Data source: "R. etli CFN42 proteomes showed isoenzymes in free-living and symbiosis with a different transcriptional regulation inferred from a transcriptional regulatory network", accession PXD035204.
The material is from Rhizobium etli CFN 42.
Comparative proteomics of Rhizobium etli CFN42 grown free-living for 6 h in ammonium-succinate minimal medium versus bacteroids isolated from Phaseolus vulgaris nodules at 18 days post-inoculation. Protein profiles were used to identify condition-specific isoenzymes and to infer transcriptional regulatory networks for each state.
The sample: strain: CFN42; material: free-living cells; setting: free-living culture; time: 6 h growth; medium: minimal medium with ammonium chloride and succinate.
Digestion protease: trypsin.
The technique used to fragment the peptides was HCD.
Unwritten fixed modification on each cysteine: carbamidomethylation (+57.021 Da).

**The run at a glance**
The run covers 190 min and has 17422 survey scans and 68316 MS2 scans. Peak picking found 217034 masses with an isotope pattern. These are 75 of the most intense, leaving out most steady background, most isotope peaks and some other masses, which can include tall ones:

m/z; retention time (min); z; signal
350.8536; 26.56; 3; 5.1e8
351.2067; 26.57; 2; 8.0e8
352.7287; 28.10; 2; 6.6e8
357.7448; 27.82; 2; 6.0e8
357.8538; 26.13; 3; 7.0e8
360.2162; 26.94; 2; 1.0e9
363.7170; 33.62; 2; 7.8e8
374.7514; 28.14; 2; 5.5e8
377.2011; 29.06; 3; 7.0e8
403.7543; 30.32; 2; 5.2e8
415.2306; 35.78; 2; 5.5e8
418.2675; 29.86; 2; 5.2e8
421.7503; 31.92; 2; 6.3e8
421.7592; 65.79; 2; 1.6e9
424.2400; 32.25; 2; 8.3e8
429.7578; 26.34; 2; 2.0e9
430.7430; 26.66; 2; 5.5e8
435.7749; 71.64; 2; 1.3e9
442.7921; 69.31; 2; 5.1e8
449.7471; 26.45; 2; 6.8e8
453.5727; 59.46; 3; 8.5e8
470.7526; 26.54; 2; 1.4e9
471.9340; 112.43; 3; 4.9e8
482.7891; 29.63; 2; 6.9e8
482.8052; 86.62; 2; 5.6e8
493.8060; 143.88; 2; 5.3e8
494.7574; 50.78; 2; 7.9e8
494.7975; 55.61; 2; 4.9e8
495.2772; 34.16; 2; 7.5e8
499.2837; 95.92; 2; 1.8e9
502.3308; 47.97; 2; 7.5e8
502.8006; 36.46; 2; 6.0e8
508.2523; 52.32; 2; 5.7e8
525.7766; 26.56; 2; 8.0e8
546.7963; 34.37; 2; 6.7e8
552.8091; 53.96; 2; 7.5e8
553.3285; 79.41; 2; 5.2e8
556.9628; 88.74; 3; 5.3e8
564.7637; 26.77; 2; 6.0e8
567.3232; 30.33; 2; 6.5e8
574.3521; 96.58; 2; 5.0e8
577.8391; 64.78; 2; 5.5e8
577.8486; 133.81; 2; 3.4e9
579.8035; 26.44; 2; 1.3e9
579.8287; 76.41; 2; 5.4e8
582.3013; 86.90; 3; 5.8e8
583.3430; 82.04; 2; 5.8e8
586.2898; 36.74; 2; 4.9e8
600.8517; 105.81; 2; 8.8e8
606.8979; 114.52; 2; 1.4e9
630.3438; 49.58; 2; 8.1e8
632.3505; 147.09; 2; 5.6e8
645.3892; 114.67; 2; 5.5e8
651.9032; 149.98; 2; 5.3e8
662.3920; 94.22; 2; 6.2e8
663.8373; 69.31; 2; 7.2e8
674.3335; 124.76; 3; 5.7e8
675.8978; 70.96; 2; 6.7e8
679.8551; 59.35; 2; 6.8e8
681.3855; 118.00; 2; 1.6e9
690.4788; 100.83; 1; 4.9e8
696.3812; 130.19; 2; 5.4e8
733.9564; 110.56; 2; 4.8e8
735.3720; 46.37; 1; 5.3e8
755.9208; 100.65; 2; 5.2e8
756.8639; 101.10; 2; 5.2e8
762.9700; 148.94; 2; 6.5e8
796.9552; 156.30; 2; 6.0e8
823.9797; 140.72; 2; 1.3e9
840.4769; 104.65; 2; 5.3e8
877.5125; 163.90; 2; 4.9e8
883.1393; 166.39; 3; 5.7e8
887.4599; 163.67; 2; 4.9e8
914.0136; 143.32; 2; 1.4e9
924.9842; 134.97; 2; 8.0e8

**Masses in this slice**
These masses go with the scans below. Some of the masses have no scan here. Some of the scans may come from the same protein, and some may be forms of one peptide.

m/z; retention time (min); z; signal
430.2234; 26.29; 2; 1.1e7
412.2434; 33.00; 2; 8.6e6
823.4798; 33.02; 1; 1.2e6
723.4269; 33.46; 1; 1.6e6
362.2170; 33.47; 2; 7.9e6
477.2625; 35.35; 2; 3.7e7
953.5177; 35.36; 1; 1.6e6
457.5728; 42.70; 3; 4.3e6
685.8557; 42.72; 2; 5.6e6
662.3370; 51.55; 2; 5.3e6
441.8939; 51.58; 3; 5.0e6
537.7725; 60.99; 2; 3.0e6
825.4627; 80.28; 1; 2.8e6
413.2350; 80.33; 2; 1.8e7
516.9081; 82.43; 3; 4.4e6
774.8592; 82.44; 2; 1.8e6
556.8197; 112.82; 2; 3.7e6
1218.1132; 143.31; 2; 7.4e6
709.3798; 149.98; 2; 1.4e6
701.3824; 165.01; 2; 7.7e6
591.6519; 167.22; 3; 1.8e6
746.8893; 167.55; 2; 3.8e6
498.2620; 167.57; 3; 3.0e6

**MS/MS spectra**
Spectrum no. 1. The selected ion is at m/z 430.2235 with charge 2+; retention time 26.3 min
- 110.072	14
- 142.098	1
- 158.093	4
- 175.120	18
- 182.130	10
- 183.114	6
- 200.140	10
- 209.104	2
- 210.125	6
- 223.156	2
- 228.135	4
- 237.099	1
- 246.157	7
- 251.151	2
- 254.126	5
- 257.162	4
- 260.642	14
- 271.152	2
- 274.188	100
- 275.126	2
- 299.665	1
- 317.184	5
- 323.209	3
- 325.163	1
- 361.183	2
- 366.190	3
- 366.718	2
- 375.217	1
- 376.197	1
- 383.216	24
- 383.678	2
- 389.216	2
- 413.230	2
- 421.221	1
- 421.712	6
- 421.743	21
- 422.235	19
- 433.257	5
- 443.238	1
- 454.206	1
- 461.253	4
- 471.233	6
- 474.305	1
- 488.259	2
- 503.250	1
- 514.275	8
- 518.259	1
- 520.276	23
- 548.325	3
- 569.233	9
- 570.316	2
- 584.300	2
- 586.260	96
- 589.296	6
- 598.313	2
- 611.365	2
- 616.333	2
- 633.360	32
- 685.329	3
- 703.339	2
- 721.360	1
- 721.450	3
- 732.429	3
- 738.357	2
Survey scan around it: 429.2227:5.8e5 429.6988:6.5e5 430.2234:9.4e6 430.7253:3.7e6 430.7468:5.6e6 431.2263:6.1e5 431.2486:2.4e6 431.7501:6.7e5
Proposed peptide: NRAEDVR (0.99)
From: Acetyltransferase protein (RHE_CH00751, Q2KC71)
Interpreted peaks: 158.093 [y1-17] | 175.120 [y1] | 254.126 [b2-17] | 257.162 [y2-17] | 271.152 [b2] | 274.188 [y2] | 325.163 [b3-17] | 389.216 [y3] | 421.221 [parent-18^2] | 421.712 [parent-17^2] | 443.238 [a4] | 454.206 [b4-17] | 471.233 [b4] | 518.259 [y4] | 569.233 [b5-17] | 586.260 [b5] | 589.296 [y5] | 685.329 [b6]
Probable second peptide in the scan: QVLHHAR/2 at m/z 430.75, with 228.135 [b2] | 246.157 [y2] | 383.216 [y3] | 520.276 [y4] | 633.360 [y5] | 732.429 [y6]

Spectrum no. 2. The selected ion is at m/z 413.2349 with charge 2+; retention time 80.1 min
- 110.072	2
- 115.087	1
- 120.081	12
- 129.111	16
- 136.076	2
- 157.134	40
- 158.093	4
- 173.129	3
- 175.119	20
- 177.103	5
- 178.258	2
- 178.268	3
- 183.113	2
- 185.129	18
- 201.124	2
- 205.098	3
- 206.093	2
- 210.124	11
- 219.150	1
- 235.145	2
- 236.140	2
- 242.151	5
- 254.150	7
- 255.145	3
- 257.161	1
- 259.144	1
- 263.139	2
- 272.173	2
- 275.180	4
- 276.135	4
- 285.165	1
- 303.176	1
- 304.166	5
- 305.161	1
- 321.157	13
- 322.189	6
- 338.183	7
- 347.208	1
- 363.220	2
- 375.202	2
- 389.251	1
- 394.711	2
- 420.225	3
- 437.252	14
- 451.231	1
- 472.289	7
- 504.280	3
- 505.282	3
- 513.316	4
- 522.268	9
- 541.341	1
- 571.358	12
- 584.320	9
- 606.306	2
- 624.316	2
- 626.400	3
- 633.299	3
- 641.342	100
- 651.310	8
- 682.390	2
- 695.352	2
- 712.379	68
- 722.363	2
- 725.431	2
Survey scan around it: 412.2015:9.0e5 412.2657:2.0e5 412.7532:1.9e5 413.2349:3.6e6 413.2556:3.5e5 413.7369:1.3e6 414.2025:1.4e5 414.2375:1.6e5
Proposed peptide: LAGFVYR (0.99)
From: Acetyltransferase protein (RHE_CH00751, Q2KC71)
Interpreted peaks: 120.081 [F immonium] | 136.076 [Y immonium] | 157.134 [a2] | 158.093 [y1-17] | 175.119 [y1] | 177.103 [int GF-28] | 185.129 [b2] | 205.098 [int GF] | 235.145 [int VY-28] | 242.151 [b3] | 263.139 [int VY] | 276.135 [int AGF] | 304.166 [int GFV] | 321.157 [y2-17] | 338.183 [y2] | 375.202 [int AGFV] | 420.225 [y3-17] | 437.252 [y3] | 584.320 [y4] | 624.316 [y5-17] | 641.342 [y5] | 695.352 [y6-17] | 712.379 [y6]

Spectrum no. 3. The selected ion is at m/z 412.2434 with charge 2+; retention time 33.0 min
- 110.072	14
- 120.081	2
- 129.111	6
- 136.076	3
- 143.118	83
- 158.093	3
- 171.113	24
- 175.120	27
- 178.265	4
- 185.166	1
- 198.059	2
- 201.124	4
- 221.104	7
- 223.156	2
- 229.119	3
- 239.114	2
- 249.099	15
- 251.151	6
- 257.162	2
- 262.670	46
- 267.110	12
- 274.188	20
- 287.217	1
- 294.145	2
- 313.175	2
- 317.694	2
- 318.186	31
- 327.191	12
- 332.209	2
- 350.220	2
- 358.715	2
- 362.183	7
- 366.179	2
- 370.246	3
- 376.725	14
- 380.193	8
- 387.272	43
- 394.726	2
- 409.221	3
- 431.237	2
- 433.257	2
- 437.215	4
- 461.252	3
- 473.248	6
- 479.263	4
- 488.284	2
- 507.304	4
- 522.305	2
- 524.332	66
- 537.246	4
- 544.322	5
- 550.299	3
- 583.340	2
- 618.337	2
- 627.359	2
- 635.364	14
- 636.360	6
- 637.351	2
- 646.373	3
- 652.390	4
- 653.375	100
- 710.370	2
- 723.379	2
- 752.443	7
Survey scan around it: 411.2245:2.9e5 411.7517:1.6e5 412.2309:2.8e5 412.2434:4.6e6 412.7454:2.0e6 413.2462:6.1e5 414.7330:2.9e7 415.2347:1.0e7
Proposed peptide: GLEHLVR (0.99)
From: Glycosyltransferase protein (RHE_CH01353, Q2KAI0)
Interpreted peaks: 110.072 [H immonium] | 143.118 [a2] | 158.093 [y1-17] | 171.113 [b2] | 175.120 [y1] | 223.156 [int HL-28] | 239.114 [int EH-28] | 249.099 [int EH-18] | 251.151 [int HL] | 257.162 [y2-17] | 262.670 [y4^2] | 267.110 [int EH] | 274.188 [y2] | 318.186 [y5-18^2] | 327.191 [y5^2] | 350.220 [int HLV] | 362.183 [int LEH-18] | 370.246 [y3-17] | 380.193 [int LEH] | 387.272 [y3] | 409.221 [a4] | 437.215 [b4] | 479.263 [int EHLV] | 507.304 [y4-17] | 522.305 [a5] | 524.332 [y4] | 550.299 [b5] | 635.364 [y5-18] | 653.375 [y5]

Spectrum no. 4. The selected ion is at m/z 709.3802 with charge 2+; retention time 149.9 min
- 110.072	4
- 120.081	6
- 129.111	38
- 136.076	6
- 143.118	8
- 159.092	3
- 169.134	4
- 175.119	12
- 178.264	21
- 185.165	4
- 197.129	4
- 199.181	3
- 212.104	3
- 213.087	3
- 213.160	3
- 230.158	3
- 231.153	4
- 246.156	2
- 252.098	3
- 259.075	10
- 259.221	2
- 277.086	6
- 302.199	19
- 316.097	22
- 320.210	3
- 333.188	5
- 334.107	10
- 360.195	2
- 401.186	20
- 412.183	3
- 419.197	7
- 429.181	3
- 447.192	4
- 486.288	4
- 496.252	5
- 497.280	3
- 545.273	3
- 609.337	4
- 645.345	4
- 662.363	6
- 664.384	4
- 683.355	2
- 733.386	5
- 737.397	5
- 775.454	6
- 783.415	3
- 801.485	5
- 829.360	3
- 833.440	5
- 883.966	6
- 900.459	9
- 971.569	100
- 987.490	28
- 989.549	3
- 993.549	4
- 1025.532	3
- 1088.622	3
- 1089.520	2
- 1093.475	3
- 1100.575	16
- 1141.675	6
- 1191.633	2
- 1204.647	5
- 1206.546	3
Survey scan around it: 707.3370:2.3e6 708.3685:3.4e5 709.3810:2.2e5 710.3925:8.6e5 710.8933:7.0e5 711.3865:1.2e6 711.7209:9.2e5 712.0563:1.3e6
Proposed peptide: EM(+15.99)GIPVITWTVR (0.99)
From: Probable glycerophosphoryl diester phosphodiesterase protein (RHE_CH01910, Q2K8Z0)
Interpreted peaks: 159.092 [W immonium] | 175.119 [y1] | 213.087 [b2-64] | 259.075 [b2-18] | 277.086 [b2] | 316.097 [b3-18] | 334.107 [b3] | 419.197 [a4] | 429.181 [b4-18] | 447.192 [b4] | 486.288 [y8^2] | 662.363 [y5] | 775.454 [y6] | 971.569 [y8] | 1141.675 [y10]

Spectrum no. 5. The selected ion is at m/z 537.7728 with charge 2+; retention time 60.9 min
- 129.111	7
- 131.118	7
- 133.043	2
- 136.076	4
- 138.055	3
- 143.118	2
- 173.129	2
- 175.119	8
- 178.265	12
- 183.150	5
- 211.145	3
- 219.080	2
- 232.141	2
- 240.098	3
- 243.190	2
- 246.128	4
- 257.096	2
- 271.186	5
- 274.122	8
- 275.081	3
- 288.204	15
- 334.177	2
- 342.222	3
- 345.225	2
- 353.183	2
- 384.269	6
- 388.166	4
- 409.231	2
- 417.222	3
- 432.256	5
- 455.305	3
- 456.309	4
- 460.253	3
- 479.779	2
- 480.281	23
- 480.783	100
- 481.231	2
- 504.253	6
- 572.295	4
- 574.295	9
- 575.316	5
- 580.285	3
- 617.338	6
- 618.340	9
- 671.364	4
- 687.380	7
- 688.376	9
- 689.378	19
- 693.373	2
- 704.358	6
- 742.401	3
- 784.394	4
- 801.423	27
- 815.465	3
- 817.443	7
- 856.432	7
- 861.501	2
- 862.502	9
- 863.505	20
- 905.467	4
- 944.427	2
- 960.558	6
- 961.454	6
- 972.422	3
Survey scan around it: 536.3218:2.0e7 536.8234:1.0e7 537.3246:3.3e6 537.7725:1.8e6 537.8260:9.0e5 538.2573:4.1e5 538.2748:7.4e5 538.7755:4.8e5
Proposed peptide: LCNLNGDIR (0.99)
From: Probable glycerophosphoryl diester phosphodiesterase protein (RHE_CH01910, Q2K8Z0)
Interpreted peaks: 133.043 [C(cam) immonium] | 175.119 [y1] | 246.128 [a2] | 274.122 [b2] | 288.204 [y2] | 388.166 [b3] | 460.253 [y4] | 481.231 [y8^2] | 574.295 [y5] | 687.380 [y6] | 784.394 [y7-17] | 801.423 [y7] | 944.427 [y8-17] | 961.454 [y8]
Probable second peptide in the scan: GIYAVYPHR/2 at m/z 538.29, with 334.177 [b3] | 409.231 [y3] | 572.295 [y4] | 671.364 [y5] | 742.401 [y6] | 905.467 [y7]

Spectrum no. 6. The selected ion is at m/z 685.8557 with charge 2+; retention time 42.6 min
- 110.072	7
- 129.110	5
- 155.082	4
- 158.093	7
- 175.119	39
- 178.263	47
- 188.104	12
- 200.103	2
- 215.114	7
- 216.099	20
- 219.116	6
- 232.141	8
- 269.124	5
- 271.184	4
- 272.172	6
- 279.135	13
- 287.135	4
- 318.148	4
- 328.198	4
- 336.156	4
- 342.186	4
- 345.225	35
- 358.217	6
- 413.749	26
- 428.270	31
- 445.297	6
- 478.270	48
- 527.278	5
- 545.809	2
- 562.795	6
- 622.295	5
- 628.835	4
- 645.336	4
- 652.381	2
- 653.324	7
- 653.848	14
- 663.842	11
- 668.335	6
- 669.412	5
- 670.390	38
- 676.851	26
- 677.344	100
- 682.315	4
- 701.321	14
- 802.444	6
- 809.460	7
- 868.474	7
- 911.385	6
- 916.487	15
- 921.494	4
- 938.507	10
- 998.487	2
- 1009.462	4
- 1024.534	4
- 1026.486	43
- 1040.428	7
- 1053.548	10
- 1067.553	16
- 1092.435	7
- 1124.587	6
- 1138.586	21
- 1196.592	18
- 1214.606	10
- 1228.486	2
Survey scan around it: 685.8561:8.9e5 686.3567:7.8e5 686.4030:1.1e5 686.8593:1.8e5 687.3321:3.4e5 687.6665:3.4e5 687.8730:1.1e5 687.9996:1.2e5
Proposed peptide: NTAEERPVEIGR (0.99)
From: dihydrouracil dehydrogenase (NAD(+)) (RHE_CH03277, Q2K545)
Interpreted peaks: 158.093 [y1-17] | 175.119 [y1] | 188.104 [a2] | 215.114 [y2-17] | 216.099 [b2] | 232.141 [y2] | 269.124 [b3-18] | 287.135 [b3] | 328.198 [y3-17] | 345.225 [y3] | 413.749 [y7^2] | 478.270 [y8^2] | 628.835 [y11^2] | 652.381 [y6-18] | 670.390 [y6] | 676.851 [parent-18^2] | 677.344 [parent-17^2] | 701.321 [b6] | 809.460 [y7-17] | 938.507 [y8-17] | 998.487 [a9] | 1009.462 [b9-17] | 1026.486 [b9] | 1067.553 [y9-17] | 1138.586 [y10-17] | 1196.592 [b11]

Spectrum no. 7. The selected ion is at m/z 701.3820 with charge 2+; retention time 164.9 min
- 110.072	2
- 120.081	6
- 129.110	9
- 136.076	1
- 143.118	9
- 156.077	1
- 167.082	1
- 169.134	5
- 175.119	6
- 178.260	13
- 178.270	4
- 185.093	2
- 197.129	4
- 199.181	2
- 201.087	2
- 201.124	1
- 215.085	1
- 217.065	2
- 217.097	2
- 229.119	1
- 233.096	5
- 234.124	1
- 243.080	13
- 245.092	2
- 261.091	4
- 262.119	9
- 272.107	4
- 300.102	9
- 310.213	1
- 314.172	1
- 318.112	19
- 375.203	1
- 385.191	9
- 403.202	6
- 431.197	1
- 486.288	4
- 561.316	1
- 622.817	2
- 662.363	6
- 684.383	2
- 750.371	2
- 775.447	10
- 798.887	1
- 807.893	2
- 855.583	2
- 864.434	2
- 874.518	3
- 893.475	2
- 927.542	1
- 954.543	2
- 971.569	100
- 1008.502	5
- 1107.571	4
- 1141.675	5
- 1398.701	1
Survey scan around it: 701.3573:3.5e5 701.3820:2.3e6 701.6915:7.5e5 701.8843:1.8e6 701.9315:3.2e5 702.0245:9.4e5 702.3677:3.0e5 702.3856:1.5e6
Compared with scan 4, this peptide measures about 16.00 Da lighter. The peaks in common include that scan's y1, y5, y6, y8, y8^2 and y10. Shifted by that mass: scan 4's b2 to 261.091, b3 to 318.112, b4 to 431.197.
Proposed peptide: EMGIPVITWTVR (0.99)
From: Probable glycerophosphoryl diester phosphodiesterase protein (RHE_CH01910, Q2K8Z0)
Interpreted peaks: 169.134 [int PV-28] | 175.119 [y1] | 197.129 [int PV] | 201.124 [int TV] | 233.096 [a2] | 243.080 [b2-18] | 261.091 [b2] | 300.102 [b3-18] | 310.213 [int IPV] | 318.112 [b3] | 403.202 [a4] | 431.197 [b4] | 486.288 [y8^2] | 561.316 [y4] | 662.363 [y5] | 775.447 [y6] | 874.518 [y7] | 954.543 [y8-17] | 971.569 [y8] | 1141.675 [y10]
Probable second peptide in the scan: FNIIDTPGHVDFTIEVER/3 at m/z 701.36, with 262.119 [b2] | 375.203 [b3] | 893.475 [y7] | 1008.502 [y8] | 1107.571 [y9] | 1398.701 [y12]

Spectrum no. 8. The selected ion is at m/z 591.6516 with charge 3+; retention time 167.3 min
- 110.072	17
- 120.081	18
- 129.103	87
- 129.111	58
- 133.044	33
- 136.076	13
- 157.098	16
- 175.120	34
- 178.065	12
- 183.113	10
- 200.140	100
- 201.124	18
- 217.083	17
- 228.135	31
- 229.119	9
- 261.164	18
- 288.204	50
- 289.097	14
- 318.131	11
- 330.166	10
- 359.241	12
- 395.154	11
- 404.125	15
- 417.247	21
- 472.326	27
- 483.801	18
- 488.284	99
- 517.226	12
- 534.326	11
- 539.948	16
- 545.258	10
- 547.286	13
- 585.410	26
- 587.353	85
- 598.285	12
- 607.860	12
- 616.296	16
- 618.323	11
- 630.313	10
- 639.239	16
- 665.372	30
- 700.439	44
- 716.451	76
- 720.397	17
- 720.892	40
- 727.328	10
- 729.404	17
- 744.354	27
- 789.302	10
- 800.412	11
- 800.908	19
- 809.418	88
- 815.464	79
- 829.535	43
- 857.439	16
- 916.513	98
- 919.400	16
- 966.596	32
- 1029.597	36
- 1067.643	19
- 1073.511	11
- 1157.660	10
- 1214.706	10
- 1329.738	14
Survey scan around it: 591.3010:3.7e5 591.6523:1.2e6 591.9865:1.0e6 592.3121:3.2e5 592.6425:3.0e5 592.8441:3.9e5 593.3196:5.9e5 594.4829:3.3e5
Proposed peptide: NISETAQITDLVAELR (0.99)
From: beta-N-acetylhexosaminidase (RHE_CH01820, Q2K973)
Interpreted peaks: 175.120 [y1] | 183.113 [int IS-18] | 200.140 [a2] | 201.124 [int IS] | 217.083 [int SE] | 228.135 [b2] | 229.119 [int DL] | 288.204 [y2] | 318.131 [int SET] | 330.166 [int ISE] | 417.247 [y3] | 488.284 [y4] | 545.258 [b5] | 587.353 [y5] | 598.285 [b6-18] | 616.296 [b6] | 665.372 [y12^2] | 700.439 [y6] | 720.892 [y13-18^2] | 727.328 [b7-17] | 744.354 [b7] | 815.464 [y7] | 857.439 [b8] | 916.513 [y8] | 1029.597 [y9] | 1073.511 [b10] | 1157.660 [y10] | 1329.738 [y12]

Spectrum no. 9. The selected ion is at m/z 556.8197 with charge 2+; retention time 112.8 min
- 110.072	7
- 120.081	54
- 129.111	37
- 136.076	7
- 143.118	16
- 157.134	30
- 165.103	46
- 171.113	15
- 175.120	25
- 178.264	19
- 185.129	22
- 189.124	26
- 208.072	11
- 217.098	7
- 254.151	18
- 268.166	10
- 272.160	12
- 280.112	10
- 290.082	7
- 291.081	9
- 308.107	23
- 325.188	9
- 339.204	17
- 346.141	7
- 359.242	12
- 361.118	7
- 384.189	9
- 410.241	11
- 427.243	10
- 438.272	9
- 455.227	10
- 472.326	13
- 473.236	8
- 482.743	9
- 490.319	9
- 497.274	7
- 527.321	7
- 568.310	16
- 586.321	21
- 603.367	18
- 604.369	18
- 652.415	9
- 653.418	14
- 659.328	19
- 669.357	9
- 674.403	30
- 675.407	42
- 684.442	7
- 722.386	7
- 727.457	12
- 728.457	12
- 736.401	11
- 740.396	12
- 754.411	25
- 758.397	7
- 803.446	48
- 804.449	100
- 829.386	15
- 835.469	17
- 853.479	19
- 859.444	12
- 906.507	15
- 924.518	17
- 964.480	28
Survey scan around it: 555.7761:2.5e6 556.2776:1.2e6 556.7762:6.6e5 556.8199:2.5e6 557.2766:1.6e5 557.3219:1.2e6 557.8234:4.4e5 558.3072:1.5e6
Proposed peptide: ALSATAAPAVAVA (0.99)
From: dihydrouracil dehydrogenase (NAD(+)) (RHE_CH03277, Q2K545)
Interpreted peaks: 157.134 [a2] | 171.113 [y2-18] | 185.129 [b2] | 189.124 [y2] | 254.151 [b3-18] | 268.166 [int PAV] | 272.160 [b3] | 325.188 [b4-18] | 339.204 [int APAV] | 438.272 [int PAVAV] | 497.274 [b6-18] | 527.321 [y6] | 568.310 [b7-18] | 586.321 [b7] | 736.401 [b9-18] | 754.411 [b9] | 835.469 [b10-18] | 853.479 [b10] | 906.507 [b11-18] | 924.518 [b11]

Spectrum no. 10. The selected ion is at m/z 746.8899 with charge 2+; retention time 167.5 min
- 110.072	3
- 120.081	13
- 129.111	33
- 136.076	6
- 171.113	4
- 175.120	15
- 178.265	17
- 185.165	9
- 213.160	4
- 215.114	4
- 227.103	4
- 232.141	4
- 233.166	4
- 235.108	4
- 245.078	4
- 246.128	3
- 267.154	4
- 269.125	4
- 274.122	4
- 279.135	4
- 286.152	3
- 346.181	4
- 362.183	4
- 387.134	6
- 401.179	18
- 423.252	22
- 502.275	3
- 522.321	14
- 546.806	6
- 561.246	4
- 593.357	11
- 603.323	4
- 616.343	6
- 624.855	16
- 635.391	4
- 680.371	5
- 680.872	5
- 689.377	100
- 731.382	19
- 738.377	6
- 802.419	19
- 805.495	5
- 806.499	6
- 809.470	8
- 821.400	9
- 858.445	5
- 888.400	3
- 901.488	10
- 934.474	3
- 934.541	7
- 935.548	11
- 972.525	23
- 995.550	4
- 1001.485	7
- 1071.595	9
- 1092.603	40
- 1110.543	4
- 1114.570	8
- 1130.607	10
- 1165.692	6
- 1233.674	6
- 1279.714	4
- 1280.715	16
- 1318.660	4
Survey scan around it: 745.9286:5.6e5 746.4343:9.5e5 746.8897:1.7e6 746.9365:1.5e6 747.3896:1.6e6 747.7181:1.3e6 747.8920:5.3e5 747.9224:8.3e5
Proposed peptide: DERPWGFILFGR (0.99)
From: beta-N-acetylhexosaminidase (RHE_CH01820, Q2K973)
Interpreted peaks: 120.081 [F immonium] | 175.120 [y1] | 215.114 [y2-17] | 232.141 [y2] | 245.078 [b2] | 286.152 [int ER] | 362.183 [y3-17] | 401.179 [b3] | 546.806 [y9^2] | 616.343 [y10-17^2] | 624.855 [y10^2] | 680.371 [y11-18^2] | 680.872 [y11-18^2 isotope] | 689.377 [y11^2] | 738.377 [parent-17^2] | 809.470 [y7] | 888.400 [b7] | 995.550 [y8] | 1001.485 [b8] | 1092.603 [y9] | 1114.570 [b9] | 1318.660 [b11]

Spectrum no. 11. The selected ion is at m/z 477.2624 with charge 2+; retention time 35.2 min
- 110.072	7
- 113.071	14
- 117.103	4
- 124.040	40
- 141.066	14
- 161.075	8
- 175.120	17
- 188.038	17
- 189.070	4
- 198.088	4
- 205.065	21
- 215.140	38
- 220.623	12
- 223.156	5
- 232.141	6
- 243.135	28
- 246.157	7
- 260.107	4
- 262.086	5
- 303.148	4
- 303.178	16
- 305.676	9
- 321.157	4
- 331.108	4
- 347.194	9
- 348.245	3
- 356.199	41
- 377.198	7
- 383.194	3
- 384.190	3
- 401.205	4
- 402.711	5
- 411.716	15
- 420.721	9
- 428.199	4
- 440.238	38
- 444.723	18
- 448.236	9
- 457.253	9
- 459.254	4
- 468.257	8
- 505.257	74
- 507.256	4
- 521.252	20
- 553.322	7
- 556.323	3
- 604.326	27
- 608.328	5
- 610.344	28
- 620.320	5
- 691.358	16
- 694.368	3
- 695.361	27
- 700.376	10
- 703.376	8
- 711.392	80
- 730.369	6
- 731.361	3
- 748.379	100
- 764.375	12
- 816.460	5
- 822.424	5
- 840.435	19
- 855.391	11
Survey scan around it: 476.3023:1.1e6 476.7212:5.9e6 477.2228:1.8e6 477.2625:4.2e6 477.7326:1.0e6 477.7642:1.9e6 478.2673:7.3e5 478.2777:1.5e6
Proposed peptide: LETGIHAGR (0.99)
From: dihydrouracil dehydrogenase (NAD(+)) (RHE_CH03277, Q2K545)
Interpreted peaks: 110.072 [H immonium] | 175.120 [y1] | 215.140 [a2] | 220.623 [y4^2] | 232.141 [y2] | 243.135 [b2] | 303.178 [y3] | 305.676 [y6^2] | 347.194 [y7-18^2] | 356.199 [y7^2] | 383.194 [b4-18] | 401.205 [b4] | 411.716 [y8-18^2] | 420.721 [y8^2] | 440.238 [y4] | 468.257 [parent-18^2] | 553.322 [y5] | 610.344 [y6] | 694.368 [y7-17] | 711.392 [y7] | 822.424 [y8-18] | 840.435 [y8]
Probable second peptide in the scan: GM(+15.99)GSVGAMAR/2 at m/z 476.72, with 205.065 [b2] | 246.157 [y2] | 262.086 [b3] | 377.198 [y3] | 448.236 [y4] | 505.257 [y5] | 604.326 [y6] | 691.358 [y7] | 748.379 [y8]

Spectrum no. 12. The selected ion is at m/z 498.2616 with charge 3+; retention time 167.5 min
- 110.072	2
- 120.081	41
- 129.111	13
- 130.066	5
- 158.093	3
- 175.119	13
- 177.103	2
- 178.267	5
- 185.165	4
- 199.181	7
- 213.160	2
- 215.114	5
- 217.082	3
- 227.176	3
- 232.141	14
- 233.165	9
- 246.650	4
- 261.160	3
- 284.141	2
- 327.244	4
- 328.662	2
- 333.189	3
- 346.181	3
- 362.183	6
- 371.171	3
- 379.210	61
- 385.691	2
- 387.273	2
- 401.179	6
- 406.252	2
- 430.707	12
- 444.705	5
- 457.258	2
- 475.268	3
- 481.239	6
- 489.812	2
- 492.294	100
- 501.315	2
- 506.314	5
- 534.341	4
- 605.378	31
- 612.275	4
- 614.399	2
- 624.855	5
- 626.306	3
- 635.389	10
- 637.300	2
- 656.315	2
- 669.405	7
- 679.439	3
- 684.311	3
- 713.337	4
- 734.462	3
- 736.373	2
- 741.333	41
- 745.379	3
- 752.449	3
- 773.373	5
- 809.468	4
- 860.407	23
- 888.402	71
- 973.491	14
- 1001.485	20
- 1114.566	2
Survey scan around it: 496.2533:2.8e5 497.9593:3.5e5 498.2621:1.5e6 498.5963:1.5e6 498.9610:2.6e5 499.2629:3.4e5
Same neutral mass as scan 10, at another charge and at about the same time. The peaks in common include scan 10's b3, b7, b8, b9, y1, y2, y7 and y10^2.
Proposed peptide: DERPWGFILFGR (0.99)
From: beta-N-acetylhexosaminidase (RHE_CH01820, Q2K973)
Interpreted peaks: 120.081 [F immonium] | 158.093 [y1-17] | 175.119 [y1] | 199.181 [int IL-28] | 215.114 [y2-17] | 217.082 [a2] | 227.176 [int IL] | 232.141 [y2] | 233.165 [int FI-28] | 246.650 [y4^2] | 261.160 [int FI] | 284.141 [int PW] | 362.183 [y3-17] | 371.171 [b6^2] | 379.210 [y3] | 401.179 [b3] | 444.705 [b7^2] | 475.268 [y4-17] | 492.294 [y4] | 605.378 [y5] | 624.855 [y10^2] | 656.315 [a5] | 684.311 [b5] | 713.337 [a6] | 741.333 [b6] | 752.449 [y6] | 809.468 [y7] | 860.407 [a7] | 888.402 [b7] | 973.491 [a8] | 1001.485 [b8] | 1114.566 [b9]

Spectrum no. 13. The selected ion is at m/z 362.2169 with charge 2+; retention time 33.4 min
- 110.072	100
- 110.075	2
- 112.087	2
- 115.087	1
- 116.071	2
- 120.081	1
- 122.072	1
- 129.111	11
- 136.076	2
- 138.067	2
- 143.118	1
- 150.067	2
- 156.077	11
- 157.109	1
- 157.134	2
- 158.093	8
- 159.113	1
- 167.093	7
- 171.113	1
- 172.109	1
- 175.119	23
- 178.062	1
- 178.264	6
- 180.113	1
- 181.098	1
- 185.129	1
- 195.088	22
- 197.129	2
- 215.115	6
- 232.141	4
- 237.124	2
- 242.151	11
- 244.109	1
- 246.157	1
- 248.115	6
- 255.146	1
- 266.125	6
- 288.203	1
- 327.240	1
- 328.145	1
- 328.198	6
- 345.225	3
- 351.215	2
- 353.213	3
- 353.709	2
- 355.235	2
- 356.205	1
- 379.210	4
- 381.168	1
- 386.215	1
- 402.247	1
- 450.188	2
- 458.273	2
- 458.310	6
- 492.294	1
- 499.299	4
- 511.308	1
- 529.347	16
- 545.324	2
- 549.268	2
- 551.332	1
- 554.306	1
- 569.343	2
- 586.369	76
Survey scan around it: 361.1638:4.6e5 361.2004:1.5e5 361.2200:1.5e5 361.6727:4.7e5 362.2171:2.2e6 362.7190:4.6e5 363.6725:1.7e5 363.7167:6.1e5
Proposed peptide: HGALLGR (0.99)
From: dihydrouracil dehydrogenase (NAD(+)) (RHE_CH03277, Q2K545)
Interpreted peaks: 110.072 [H immonium] | 112.087 [R-17 immonium] | 143.118 [int LG-28] | 157.109 [y1-18] | 157.134 [int AL-28] | 158.093 [y1-17] | 167.093 [a2] | 171.113 [int LG] | 175.119 [y1] | 185.129 [int AL] | 195.088 [b2] | 215.115 [y2-17] | 232.141 [y2] | 242.151 [int GAL] | 248.115 [b3-18] | 266.125 [b3] | 328.198 [y3-17] | 345.225 [y3] | 351.215 [a4] | 353.213 [parent-18^2] | 355.235 [int GALL] | 379.210 [b4] | 458.310 [y4] | 492.294 [b5] | 529.347 [y5] | 569.343 [y6-17] | 586.369 [y6]

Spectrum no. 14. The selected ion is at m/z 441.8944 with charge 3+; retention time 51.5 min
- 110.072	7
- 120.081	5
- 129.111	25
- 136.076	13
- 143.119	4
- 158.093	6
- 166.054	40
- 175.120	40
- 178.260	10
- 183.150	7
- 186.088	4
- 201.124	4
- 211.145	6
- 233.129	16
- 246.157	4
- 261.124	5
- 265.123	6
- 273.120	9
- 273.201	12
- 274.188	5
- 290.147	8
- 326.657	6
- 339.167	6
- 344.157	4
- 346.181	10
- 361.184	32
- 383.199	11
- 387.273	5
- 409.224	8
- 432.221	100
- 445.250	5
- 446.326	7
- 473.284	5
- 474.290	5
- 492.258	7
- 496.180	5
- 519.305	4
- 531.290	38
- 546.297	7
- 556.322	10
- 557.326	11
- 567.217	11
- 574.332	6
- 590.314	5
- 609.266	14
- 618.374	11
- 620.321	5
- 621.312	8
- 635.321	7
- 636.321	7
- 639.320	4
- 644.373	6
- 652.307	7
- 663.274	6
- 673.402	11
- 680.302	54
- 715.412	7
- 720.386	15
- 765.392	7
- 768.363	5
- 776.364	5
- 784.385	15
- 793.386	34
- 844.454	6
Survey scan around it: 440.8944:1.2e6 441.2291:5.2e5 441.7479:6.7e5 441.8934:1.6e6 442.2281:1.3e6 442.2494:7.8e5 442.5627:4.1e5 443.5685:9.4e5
Proposed peptide: LDNHEALVAADR (0.99)
From: dihydrouracil dehydrogenase (NAD(+)) (RHE_CH03277, Q2K545)
Interpreted peaks: 110.072 [H immonium] | 158.093 [y1-17] | 175.120 [y1] | 201.124 [a2] | 273.120 [y2-17] | 290.147 [y2] | 344.157 [y3-17] | 361.184 [y3] | 432.221 [y4] | 496.180 [int DNHE] | 531.290 [y5] | 609.266 [b5] | 644.373 [y6] | 652.307 [a6] | 663.274 [b6-17] | 680.302 [b6] | 715.412 [y7] | 765.392 [a7] | 776.364 [b7-17] | 793.386 [b7] | 844.454 [y8]

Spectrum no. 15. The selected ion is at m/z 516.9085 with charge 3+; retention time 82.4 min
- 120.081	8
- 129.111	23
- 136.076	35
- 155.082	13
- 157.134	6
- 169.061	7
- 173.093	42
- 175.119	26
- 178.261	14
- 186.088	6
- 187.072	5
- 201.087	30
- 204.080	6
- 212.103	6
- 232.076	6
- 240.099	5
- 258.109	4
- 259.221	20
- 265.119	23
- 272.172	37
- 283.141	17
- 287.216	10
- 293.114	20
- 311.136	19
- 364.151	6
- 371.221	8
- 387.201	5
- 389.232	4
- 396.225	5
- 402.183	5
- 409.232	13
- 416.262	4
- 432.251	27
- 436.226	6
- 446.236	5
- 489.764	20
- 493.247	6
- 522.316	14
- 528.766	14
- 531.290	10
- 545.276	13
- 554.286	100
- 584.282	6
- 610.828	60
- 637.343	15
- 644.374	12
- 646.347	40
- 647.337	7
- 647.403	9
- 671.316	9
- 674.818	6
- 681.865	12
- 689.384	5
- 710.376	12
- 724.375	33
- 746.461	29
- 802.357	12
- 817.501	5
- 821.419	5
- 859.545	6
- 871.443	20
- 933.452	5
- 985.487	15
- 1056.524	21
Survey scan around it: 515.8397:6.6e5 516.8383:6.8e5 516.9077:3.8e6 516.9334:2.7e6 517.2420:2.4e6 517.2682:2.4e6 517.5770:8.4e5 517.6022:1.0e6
Proposed peptide: AEYEANFSDLHPR (0.99)
From: dihydrouracil dehydrogenase (NAD(+)) (RHE_CH03277, Q2K545)
Interpreted peaks: 120.081 [F immonium] | 136.076 [Y immonium] | 173.093 [a2] | 175.119 [y1] | 201.087 [b2] | 272.172 [y2] | 364.151 [b3] | 409.232 [y3] | 436.226 [y7^2] | 493.247 [y8^2] | 522.316 [y4] | 528.766 [y9^2] | 584.282 [y10-18^2] | 637.343 [y5] | 674.818 [y11^2] | 724.375 [y6] | 871.443 [y7] | 985.487 [y8] | 1056.524 [y9]

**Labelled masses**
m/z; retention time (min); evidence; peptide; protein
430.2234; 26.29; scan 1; NRAEDVR; Acetyltransferase protein (Q2KC71)
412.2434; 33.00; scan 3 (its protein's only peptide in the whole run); GLEHLVR; Glycosyltransferase protein (Q2KAI0) (rests on one peptide)
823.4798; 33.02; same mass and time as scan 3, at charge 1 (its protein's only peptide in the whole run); GLEHLVR; Glycosyltransferase protein (Q2KAI0) (rests on one peptide)
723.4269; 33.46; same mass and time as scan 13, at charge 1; HGALLGR; dihydrouracil dehydrogenase (NAD(+)) (Q2K545)
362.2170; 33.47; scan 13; HGALLGR; dihydrouracil dehydrogenase (NAD(+)) (Q2K545)
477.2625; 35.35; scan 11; LETGIHAGR; dihydrouracil dehydrogenase (NAD(+)) (Q2K545)
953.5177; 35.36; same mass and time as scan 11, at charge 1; LETGIHAGR; dihydrouracil dehydrogenase (NAD(+)) (Q2K545)
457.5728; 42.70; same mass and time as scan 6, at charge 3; NTAEERPVEIGR; dihydrouracil dehydrogenase (NAD(+)) (Q2K545)
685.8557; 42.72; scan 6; NTAEERPVEIGR; dihydrouracil dehydrogenase (NAD(+)) (Q2K545)
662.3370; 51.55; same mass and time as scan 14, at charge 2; LDNHEALVAADR; dihydrouracil dehydrogenase (NAD(+)) (Q2K545)
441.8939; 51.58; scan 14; LDNHEALVAADR; dihydrouracil dehydrogenase (NAD(+)) (Q2K545)
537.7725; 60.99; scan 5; LCNLNGDIR; Probable glycerophosphoryl diester phosphodiesterase protein (Q2K8Z0)
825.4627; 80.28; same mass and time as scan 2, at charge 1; LAGFVYR; Acetyltransferase protein (Q2KC71)
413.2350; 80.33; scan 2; LAGFVYR; Acetyltransferase protein (Q2KC71)
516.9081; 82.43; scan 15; AEYEANFSDLHPR; dihydrouracil dehydrogenase (NAD(+)) (Q2K545)
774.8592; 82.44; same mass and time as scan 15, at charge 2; AEYEANFSDLHPR; dihydrouracil dehydrogenase (NAD(+)) (Q2K545)
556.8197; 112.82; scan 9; ALSATAAPAVAVA; dihydrouracil dehydrogenase (NAD(+)) (Q2K545)
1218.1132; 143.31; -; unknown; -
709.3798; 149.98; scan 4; EM(+15.99)GIPVITWTVR; Probable glycerophosphoryl diester phosphodiesterase protein (Q2K8Z0)
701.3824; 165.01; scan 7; EMGIPVITWTVR; Probable glycerophosphoryl diester phosphodiesterase protein (Q2K8Z0)
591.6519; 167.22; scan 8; NISETAQITDLVAELR; beta-N-acetylhexosaminidase (Q2K973)
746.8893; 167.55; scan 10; DERPWGFILFGR; beta-N-acetylhexosaminidase (Q2K973)
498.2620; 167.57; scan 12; DERPWGFILFGR; beta-N-acetylhexosaminidase (Q2K973)

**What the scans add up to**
- Scans 1 and 2: 2 peptides of Acetyltransferase protein (RHE_CH00751, Q2KC71). These scans cover residues 12-18 and 124-130 of its 214 residues.
- Scans 4, 5 and 7: 2 peptides of Probable glycerophosphoryl diester phosphodiesterase protein (RHE_CH01910, Q2K8Z0). These scans cover residues 65-73 and 202-213 of its 239 residues.
- Scans 6, 9, 11, 13, 14 and 15: 6 peptides of dihydrouracil dehydrogenase (NAD(+)) (RHE_CH03277, Q2K545). These scans cover residues 4-12, 16-40, 105-116, 210-216 and 441-453 of its 453 residues.
- Scans 8, 10 and 12: 2 peptides of beta-N-acetylhexosaminidase (RHE_CH01820, Q2K973). These scans cover residues 45-72 of its 356 residues.